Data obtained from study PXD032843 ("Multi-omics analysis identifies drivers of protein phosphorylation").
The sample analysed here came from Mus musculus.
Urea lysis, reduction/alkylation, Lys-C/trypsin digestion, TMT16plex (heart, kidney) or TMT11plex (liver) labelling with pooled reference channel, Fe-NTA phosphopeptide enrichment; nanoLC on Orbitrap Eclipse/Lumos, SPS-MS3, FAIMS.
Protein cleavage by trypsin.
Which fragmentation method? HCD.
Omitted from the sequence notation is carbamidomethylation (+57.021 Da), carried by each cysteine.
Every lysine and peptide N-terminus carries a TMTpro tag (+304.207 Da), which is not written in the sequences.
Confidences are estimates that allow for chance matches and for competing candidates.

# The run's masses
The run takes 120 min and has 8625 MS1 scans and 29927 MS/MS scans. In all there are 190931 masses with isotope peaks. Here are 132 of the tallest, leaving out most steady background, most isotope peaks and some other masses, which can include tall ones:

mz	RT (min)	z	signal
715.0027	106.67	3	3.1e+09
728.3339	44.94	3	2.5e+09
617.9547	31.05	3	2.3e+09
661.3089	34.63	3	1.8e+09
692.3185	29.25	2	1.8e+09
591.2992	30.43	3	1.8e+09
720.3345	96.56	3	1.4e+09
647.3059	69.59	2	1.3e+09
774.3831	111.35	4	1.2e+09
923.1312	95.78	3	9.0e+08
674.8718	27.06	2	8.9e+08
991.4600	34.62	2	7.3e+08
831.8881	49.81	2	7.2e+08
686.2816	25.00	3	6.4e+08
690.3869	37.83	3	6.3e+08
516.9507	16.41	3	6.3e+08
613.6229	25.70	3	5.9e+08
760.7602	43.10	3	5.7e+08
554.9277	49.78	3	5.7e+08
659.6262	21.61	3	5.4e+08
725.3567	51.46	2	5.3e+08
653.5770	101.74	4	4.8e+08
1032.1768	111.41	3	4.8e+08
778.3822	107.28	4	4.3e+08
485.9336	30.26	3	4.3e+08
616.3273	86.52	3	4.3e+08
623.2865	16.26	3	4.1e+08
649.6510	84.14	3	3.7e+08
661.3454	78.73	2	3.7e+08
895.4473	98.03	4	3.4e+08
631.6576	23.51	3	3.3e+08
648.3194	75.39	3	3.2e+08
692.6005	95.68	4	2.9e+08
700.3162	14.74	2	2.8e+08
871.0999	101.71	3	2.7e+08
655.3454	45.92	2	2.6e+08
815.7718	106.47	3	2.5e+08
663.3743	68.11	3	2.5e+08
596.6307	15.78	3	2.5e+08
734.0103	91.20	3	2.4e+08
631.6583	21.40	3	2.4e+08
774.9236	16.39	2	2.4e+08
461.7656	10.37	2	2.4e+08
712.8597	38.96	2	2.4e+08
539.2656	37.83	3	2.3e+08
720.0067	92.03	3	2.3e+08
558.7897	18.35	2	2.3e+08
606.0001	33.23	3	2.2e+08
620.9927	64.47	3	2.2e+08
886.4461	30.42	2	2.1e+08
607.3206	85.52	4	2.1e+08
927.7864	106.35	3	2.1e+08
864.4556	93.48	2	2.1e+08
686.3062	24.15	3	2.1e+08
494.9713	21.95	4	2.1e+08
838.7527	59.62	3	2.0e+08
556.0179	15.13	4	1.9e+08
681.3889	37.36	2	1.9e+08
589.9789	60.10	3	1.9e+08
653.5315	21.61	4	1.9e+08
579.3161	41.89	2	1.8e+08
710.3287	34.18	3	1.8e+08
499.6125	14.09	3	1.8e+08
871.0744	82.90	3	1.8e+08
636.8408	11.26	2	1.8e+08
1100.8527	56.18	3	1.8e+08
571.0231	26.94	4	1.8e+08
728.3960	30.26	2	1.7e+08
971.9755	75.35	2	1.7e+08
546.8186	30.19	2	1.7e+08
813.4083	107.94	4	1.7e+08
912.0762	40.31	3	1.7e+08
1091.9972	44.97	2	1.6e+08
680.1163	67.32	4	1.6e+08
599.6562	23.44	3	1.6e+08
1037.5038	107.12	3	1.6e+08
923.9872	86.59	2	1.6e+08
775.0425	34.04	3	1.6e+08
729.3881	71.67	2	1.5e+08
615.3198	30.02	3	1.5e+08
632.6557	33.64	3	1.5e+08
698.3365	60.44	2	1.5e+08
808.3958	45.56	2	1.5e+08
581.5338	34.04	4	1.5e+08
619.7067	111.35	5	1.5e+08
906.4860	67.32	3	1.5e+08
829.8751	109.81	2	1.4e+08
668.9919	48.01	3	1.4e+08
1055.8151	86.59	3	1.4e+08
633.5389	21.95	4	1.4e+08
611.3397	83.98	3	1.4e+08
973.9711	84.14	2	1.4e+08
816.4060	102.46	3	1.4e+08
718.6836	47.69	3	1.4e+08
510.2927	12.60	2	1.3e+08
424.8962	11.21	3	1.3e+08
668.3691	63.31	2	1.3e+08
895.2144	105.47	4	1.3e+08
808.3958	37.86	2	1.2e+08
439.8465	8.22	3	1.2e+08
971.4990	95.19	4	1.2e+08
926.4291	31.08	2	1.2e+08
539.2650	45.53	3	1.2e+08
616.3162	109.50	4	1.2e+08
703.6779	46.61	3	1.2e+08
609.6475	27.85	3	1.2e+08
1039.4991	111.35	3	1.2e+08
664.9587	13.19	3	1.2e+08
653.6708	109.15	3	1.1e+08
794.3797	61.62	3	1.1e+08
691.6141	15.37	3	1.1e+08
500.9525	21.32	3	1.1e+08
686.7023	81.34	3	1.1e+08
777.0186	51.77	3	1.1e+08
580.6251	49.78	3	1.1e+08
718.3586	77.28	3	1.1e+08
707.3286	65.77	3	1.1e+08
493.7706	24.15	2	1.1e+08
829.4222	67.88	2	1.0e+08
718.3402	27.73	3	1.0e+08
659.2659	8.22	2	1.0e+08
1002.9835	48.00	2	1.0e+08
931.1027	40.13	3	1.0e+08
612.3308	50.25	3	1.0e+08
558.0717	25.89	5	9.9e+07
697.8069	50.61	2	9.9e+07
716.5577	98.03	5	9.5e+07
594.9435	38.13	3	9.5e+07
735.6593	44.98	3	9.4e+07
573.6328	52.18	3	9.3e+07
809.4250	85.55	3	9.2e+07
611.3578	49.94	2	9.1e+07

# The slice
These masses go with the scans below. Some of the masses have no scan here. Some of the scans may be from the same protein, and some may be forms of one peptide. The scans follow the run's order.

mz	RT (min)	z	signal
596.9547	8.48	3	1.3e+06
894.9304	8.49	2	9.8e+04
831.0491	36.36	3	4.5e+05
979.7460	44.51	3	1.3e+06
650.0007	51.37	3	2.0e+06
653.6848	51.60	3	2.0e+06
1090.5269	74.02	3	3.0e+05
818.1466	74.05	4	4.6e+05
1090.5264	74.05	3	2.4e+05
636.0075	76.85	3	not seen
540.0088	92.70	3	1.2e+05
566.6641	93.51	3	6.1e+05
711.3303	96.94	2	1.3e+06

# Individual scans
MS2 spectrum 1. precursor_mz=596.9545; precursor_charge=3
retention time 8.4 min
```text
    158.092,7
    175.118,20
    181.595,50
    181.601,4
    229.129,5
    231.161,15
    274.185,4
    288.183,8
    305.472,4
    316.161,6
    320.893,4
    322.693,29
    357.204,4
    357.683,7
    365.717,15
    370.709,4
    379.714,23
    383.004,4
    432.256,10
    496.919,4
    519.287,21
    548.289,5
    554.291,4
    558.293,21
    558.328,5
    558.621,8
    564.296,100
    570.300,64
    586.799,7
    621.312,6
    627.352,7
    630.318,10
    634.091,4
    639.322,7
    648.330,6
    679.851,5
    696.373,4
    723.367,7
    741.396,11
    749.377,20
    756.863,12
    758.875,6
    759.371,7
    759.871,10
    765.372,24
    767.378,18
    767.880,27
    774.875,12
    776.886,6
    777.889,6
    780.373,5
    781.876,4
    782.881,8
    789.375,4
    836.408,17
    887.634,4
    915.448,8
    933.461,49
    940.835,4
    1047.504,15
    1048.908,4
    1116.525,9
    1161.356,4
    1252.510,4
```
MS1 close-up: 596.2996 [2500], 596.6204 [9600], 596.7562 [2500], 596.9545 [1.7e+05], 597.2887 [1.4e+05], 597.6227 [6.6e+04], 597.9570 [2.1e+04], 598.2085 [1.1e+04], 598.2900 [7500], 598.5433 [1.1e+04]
Peptide call: RNS(ph)NPSTESVSAR
Posterior probability: 0.99
Alternative assignments: n/a
Matched peaks: 175.12: y1, 432.26: y4, 519.29: y5, 648.33: y6, 749.38: y7, 836.41: y8, 933.46: y9, 1047.50: y10, 231.16: b1++, 288.18: b2++, 158.09: y1-NH3, 229.13: y2-NH3, 316.16: y3-NH3, 630.32: y6-H2O, 915.45: y9-H2O, 1116.53: y11-H3PO4, 558.33: b2-NH3, 322.69: b3-H3PO4++, 379.71: b4-H3PO4++, 586.80: b8-H3PO4++, 679.85: b10-H3PO4++, 723.37: b11-H3PO4++, 564.30: parent-H3PO4+++

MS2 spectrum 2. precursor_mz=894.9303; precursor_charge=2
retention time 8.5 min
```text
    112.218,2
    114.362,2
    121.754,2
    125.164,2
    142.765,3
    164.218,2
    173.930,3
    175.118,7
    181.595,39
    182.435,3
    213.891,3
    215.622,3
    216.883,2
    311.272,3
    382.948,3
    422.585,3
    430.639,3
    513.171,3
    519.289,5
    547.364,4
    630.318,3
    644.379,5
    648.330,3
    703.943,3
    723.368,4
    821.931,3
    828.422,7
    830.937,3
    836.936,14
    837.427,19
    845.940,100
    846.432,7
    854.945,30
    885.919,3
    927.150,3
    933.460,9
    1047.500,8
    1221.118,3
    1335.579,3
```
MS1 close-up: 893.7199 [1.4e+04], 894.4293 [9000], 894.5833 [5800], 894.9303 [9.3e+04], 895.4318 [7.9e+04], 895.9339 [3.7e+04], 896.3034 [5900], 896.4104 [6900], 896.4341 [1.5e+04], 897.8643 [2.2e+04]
The same neutral mass as scan 1, at another charge and at about the same time. Shared peaks include scan 1's y1, y5, y6, y9 and y10.
Peptide call: RNS(ph)NPSTESVSAR
Posterior probability: 0.98
Alternative assignments: n/a
Matched peaks: 175.12: y1, 519.29: y5, 648.33: y6, 933.46: y9, 1047.50: y10, 630.32: y6-H2O, 644.38: b3-H3PO4, 723.37: b11-H3PO4++, 547.36: a2, 845.94: parent-H3PO4++, 885.92: parent-H2O++

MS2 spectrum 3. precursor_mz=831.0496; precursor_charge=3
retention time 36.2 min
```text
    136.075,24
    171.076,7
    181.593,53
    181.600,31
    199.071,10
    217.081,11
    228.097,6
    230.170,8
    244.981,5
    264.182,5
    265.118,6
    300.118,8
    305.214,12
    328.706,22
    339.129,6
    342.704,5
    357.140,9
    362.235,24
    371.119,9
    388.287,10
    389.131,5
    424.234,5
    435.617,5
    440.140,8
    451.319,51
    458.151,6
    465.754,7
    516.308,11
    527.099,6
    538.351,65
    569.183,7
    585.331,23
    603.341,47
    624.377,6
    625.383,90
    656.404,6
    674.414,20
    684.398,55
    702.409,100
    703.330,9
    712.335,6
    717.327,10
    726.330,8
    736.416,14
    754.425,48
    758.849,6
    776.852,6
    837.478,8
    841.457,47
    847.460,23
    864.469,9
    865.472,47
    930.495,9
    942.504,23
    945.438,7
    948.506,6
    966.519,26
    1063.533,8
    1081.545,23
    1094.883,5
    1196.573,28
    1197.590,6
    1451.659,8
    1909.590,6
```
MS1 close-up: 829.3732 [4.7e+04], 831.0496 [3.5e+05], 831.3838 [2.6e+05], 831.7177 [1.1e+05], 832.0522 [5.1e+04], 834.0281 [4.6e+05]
Peptide call: GPGSVYTDDGS(ph)ETSESSK
Posterior probability: 0.99
Alternative assignments: n/a
Matched peaks: 451.32: y1, 538.35: y2, 625.38: y3, 754.43: y4, 841.46: y5, 942.50: y6, 362.24: b1, 516.31: b3, 603.34: b4, 702.41: b5, 865.47: b6, 966.52: b7, 1081.55: b8, 1196.57: b9, 736.42: y4-H2O, 1197.59: y9-H3PO4, 585.33: b4-H2O, 684.40: b5-H2O, 847.46: b6-H2O, 948.51: b7-H2O, 1063.53: b8-H2O, 1451.66: b12-H3PO4, 674.41: a5, 837.48: a6, 199.07: internal TD-H2O, 217.08: internal TD, 265.12: internal YT, 389.13: internal TDDG, 136.08: immonium Y, 305.21: whole tag

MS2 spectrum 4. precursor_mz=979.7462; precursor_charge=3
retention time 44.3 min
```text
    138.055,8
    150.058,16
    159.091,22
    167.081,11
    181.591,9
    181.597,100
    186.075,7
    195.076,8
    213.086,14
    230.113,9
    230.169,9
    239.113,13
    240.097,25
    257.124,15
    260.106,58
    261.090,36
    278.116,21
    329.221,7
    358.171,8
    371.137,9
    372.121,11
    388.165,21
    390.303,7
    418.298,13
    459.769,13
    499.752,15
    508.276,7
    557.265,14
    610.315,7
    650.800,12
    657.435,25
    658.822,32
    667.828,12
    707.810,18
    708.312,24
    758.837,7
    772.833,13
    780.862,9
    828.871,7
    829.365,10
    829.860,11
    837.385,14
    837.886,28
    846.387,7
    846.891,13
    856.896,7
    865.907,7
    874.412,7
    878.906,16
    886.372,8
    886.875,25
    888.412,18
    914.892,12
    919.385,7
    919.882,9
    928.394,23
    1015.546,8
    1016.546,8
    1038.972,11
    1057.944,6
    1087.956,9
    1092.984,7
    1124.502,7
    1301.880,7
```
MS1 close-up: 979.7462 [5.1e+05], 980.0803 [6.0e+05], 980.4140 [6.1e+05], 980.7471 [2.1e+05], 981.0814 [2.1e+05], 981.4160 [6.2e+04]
Peptide call: LRT(ph)QDDGEDENNTWNGNSTQQM
Posterior probability: 0.90
Alternative assignments: n/a
Matched peaks: 150.06: y1, 278.12: y2, 418.30: b1, 499.75: b5++, 557.27: b6++, 707.81: b9++, 886.37: b12++, 260.11: y2-H2O, 261.09: y2-NH3, 388.17: y3-H2O, 657.44: b3-H3PO4, 329.22: b3-H3PO4++, 1015.55: b6-H3PO4, 508.28: b6-H3PO4++, 658.82: b9-H3PO4++, 837.39: b12-H3PO4++, 390.30: a1, 358.17: internal TQQ, 159.09: immonium W, 708.31: b9++ isotope, 837.89: b12-H3PO4++ isotope, 1016.55: b6-H3PO4 isotope

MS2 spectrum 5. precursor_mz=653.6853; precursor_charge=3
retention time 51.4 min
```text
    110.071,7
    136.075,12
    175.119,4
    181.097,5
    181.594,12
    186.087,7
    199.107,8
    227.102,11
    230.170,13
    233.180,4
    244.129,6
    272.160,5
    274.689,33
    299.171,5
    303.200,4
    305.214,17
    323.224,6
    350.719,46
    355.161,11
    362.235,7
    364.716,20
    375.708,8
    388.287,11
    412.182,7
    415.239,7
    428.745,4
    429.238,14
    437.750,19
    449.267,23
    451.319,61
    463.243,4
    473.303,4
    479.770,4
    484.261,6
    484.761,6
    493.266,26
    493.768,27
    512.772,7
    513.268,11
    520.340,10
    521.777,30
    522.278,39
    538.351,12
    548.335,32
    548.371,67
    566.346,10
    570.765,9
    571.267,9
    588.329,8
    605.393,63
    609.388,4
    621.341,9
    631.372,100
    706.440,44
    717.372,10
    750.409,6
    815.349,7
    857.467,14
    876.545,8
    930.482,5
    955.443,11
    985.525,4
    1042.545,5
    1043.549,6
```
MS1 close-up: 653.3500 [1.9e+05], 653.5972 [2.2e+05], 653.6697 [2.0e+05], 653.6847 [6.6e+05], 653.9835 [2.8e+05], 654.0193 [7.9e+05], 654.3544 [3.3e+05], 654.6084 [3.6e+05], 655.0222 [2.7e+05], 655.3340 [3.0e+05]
Peptide call: GSVT(ph)PEQGLTGPK
Posterior probability: 0.99
Alternative assignments: n/a
Matched peaks: 451.32: y1, 548.37: y2, 274.69: y2++, 605.39: y3, 303.20: y3++, 706.44: y4, 876.55: y6, 362.24: b1, 449.27: b2, 548.34: b3, 955.44: b6, 631.37: b4-H3PO4, 857.47: b6-H3PO4, 985.53: b7-H3PO4, 1042.55: b8-H3PO4, 520.34: a3, 186.09: internal QG, 199.11: internal PE-CO, 227.10: internal PE, 272.16: internal GLT, 299.17: internal QGL, 355.16: internal PEQ, 412.18: internal PEQG, 305.21: whole tag, 1043.55: b8-H3PO4 isotope

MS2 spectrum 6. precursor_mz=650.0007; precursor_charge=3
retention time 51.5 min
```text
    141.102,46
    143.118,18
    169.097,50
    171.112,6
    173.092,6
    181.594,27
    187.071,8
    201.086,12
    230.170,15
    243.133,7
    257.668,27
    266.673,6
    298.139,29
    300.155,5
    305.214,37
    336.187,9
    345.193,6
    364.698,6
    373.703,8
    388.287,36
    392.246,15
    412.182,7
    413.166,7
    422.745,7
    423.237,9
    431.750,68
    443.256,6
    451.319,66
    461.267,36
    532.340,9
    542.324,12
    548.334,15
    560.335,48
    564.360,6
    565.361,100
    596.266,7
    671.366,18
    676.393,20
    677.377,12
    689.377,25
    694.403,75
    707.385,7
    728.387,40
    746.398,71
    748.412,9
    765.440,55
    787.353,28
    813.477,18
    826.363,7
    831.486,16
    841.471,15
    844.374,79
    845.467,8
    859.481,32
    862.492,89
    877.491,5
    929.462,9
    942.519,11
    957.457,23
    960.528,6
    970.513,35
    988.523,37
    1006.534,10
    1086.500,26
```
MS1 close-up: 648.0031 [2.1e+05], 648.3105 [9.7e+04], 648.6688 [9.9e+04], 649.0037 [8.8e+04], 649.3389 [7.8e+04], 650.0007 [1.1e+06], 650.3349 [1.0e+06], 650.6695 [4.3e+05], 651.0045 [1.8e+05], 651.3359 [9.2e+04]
Peptide call: SS(ph)VEGLEPAENK
Posterior probability: 0.98
Alternative assignments: n/a
Matched peaks: 451.32: y1, 565.36: y2, 694.40: y3, 765.44: y4, 862.49: y5, 431.75: y5++, 392.25: b1, 787.35: b4, 844.37: b5, 957.46: b6, 1086.50: b7, 548.33: y2-NH3, 676.39: y3-H2O, 677.38: y3-NH3, 748.41: y4-NH3, 845.47: y5-NH3, 422.75: y5-H2O++, 423.24: y5-NH3++, 461.27: b2-H3PO4, 560.34: b3-H3PO4, 689.38: b4-H3PO4, 746.40: b5-H3PO4, 826.36: b5-H2O, 859.48: b6-H3PO4, 988.52: b7-H3PO4, 929.46: a6, 141.10: internal PA-CO, 143.12: internal GL-CO, 169.10: internal PA, 171.11: internal GL, 173.09: internal AE-CO, 187.07: internal EG, 201.09: internal AE, 243.13: internal LE, 298.14: internal EPA, 300.16: internal EGL, 412.18: internal PAEN, 305.21: whole tag

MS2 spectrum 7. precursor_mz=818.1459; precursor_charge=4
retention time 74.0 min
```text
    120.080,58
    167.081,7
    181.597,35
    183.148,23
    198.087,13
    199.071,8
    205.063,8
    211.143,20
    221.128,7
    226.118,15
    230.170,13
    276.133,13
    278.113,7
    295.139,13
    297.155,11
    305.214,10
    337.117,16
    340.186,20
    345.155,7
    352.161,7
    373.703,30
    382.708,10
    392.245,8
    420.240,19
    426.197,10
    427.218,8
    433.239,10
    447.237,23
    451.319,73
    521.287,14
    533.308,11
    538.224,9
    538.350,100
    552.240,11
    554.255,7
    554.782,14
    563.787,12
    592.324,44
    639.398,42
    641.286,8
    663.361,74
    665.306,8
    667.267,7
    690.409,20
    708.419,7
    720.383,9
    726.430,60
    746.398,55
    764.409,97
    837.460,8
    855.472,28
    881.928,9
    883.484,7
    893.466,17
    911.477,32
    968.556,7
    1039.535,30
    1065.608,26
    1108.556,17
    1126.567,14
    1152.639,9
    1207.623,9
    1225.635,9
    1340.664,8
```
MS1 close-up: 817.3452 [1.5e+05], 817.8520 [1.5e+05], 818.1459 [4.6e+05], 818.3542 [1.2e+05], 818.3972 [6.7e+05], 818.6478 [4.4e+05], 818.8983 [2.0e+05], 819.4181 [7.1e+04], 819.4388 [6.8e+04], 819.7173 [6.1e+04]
Peptide call: DTAATFQSVDGS(ph)PQAEQSPLESTSK
Posterior probability: 0.98
Alternative assignments: n/a
Matched peaks: 451.32: y1, 538.35: y2, 639.40: y3, 726.43: y4, 855.47: y5, 968.56: y6, 1065.61: y7, 533.31: y7++, 1152.64: y8, 420.24: b1, 521.29: b2, 592.32: b3, 663.36: b4, 764.41: b5, 911.48: b6, 1039.54: b7, 1126.57: b8, 1225.64: b9, 1340.66: b10, 708.42: y4-H2O, 837.46: y5-H2O, 746.40: b5-H2O, 893.47: b6-H2O, 1108.56: b8-H2O, 1207.62: b9-H2O, 392.25: a1, 883.48: a6, 183.15: internal PL-CO, 211.14: internal PL, 226.12: internal PQ, 276.13: internal FQ, 297.16: internal PQA, 340.19: internal PLE, 426.20: internal PQAE, 427.22: internal SPLE, 554.26: internal PQAEQ, 641.29: internal PQAEQS, 120.08: immonium F, 305.21: whole tag

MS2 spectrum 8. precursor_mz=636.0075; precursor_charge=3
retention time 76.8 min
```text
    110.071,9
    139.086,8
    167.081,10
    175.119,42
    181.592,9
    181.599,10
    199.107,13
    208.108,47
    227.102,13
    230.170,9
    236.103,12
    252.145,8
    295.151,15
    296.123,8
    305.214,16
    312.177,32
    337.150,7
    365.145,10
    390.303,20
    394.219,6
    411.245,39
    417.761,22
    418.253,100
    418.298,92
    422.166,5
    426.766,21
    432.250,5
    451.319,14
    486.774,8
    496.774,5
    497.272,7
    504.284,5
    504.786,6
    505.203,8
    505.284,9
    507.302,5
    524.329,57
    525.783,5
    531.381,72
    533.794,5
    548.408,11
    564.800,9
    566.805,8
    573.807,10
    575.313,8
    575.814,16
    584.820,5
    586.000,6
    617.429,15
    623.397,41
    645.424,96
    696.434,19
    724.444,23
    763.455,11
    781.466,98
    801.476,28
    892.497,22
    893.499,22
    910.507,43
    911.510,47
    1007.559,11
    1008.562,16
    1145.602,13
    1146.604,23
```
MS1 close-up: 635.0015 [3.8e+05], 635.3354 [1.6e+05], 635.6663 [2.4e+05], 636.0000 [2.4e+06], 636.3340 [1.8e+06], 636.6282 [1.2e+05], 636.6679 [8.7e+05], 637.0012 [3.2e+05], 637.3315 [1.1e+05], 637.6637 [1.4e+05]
Peptide call: LLNSS(ph)PEGTVLVHR
Posterior probability: 0.75
Alternative assignments: LLNS(ph)SPEGTVLVHR (prob. 0.20)
Positional isomers that this scan does not fully resolve.
Matched peaks (first sequence): 175.12: y1, 312.18: y2, 411.25: y3, 524.33: y4, 623.40: y5, 724.44: y6, 781.47: y7, 910.51: y8, 1007.56: y9, 504.28: y9++, 418.30: b1, 531.38: b2, 645.42: b3, 295.15: y2-NH3, 394.22: y3-NH3, 507.30: y4-NH3, 763.46: y7-H2O, 892.50: y8-H2O, 801.48: b5-H3PO4, 390.30: a1, 617.43: a3, 199.11: internal PE-CO, 227.10: internal PE, 110.07: immonium H, 305.21: whole tag, 504.79: y9++ isotope, 893.50: y8-H2O isotope, 911.51: y8 isotope

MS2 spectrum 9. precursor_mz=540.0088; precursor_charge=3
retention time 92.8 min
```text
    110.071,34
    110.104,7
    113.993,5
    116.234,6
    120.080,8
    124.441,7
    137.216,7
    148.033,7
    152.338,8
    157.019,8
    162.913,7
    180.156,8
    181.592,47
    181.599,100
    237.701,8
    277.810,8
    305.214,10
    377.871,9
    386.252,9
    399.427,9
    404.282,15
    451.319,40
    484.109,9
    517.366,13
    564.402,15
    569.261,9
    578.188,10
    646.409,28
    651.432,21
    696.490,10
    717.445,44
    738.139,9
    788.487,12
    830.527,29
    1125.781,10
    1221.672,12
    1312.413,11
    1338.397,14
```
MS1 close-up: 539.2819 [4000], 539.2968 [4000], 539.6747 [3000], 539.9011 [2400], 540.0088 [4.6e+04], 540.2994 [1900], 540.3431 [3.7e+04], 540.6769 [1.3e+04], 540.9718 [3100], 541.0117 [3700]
Peptide call: VLEALHSIK
Posterior probability: 0.99
Alternative assignments: n/a
Matched peaks: 451.32: y1, 564.40: y2, 651.43: y3, 788.49: y4, 404.28: b1, 517.37: b2, 646.41: b3, 717.45: b4, 830.53: b5, 110.07: immonium H, 305.21: whole tag

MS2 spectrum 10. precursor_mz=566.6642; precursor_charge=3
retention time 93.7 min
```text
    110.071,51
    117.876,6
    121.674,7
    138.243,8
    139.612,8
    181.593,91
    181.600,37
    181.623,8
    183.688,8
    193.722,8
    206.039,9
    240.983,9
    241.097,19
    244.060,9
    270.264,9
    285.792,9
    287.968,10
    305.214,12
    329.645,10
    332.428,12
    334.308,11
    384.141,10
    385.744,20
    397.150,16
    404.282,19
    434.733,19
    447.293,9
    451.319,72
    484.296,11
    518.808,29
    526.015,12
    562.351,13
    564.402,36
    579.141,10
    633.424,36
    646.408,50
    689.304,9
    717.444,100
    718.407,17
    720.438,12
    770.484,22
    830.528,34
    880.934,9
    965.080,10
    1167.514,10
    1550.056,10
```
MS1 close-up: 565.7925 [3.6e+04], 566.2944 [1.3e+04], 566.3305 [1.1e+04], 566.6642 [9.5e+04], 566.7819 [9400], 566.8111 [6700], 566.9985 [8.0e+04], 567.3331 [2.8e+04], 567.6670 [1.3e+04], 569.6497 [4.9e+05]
Compared with scan 9, the neutral mass is about 79.97 Da heavier. The peaks in common include that scan's b1, b3, b4, b5, y1 and y2.
Peptide call: VLEALHS(ph)IK
Posterior probability: 0.99
Alternative assignments: n/a
Matched peaks: 451.32: y1, 564.40: y2, 434.73: y4++, 404.28: b1, 646.41: b3, 717.44: b4, 830.53: b5, 484.30: b6++, 633.42: y3-H3PO4, 770.48: y4-H3PO4, 385.74: y4-H3PO4++, 518.81: b7-H3PO4++, 110.07: immonium H, 305.21: whole tag

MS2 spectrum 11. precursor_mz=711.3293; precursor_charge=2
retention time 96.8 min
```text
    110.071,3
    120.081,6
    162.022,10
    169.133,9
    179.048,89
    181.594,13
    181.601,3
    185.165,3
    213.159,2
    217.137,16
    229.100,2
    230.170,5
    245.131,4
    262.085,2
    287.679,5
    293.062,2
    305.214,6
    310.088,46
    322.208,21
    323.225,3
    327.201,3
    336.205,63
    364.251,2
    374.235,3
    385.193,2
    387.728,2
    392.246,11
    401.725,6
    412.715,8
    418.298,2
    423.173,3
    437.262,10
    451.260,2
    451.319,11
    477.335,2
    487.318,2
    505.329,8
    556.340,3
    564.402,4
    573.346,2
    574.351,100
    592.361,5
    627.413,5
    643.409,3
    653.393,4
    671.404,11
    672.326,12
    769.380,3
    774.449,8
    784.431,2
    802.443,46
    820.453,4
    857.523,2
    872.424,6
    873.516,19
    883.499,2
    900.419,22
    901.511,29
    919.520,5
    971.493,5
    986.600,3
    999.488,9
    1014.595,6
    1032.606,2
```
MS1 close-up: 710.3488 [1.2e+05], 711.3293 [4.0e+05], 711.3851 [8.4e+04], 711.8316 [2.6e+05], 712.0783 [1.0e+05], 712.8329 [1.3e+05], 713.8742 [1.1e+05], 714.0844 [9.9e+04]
Peptide call: SLS(ph)PMVIMC
Posterior probability: 0.99
Alternative assignments: n/a
Matched peaks: 179.05: y1, 310.09: y2, 423.17: y3, 392.25: b1, 505.33: b2, 672.33: b3, 769.38: b4, 900.42: b5, 999.49: b6, 487.32: b2-H2O, 574.35: b3-H3PO4, 671.40: b4-H3PO4, 802.44: b5-H3PO4, 901.51: b6-H3PO4, 1014.60: b7-H3PO4, 364.25: a1, 477.34: a2, 872.42: a5, 971.49: a6, 185.17: internal VI-CO, 213.16: internal VI, 217.14: internal IM-CO, 229.10: internal PM, 245.13: internal IM, 305.21: whole tag

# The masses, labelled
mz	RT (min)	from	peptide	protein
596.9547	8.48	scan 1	RNS(ph)NPSTESVSAR	Uncharacterized protein C4orf54 homolog (E0CYV9)
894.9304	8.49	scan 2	RNS(ph)NPSTESVSAR	Uncharacterized protein C4orf54 homolog (E0CYV9)
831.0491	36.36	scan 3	GPGSVYTDDGS(ph)ETSESSK	Uncharacterized protein C4orf54 homolog (E0CYV9)
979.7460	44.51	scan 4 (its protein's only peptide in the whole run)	LRT(ph)QDDGEDENNTWNGNSTQQM	Ubxn4 (rests on one peptide)
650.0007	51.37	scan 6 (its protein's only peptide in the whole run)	SS(ph)VEGLEPAENK	Srp14 (rests on one peptide)
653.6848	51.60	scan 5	GSVT(ph)PEQGLTGPK	Uncharacterized protein C4orf54 homolog (E0CYV9)
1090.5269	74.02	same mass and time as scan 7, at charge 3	DTAATFQSVDGS(ph)PQAEQSPLESTSK	Zc3hc1
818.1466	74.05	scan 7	DTAATFQSVDGS(ph)PQAEQSPLESTSK	Zc3hc1
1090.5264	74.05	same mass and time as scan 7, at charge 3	DTAATFQSVDGS(ph)PQAEQSPLESTSK	Zc3hc1
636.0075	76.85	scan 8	LLNSS(ph)PEGTVLVHR (site uncertain)	Uncharacterized protein C4orf54 homolog (E0CYV9)
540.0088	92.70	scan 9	VLEALHSIK	Ca2
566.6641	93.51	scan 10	VLEALHS(ph)IK	Ca2
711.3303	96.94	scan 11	SLS(ph)PMVIMC	Uncharacterized protein C4orf54 homolog (E0CYV9)

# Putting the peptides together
- Scans 1, 2, 3, 5, 8 and 11: 5 peptides of Uncharacterized protein C4orf54 homolog (E0CYV9). These scans cover residues 766-783, 1114-1126, 1139-1147, 1175-1188 and 1336-1348 of its 1786 residues.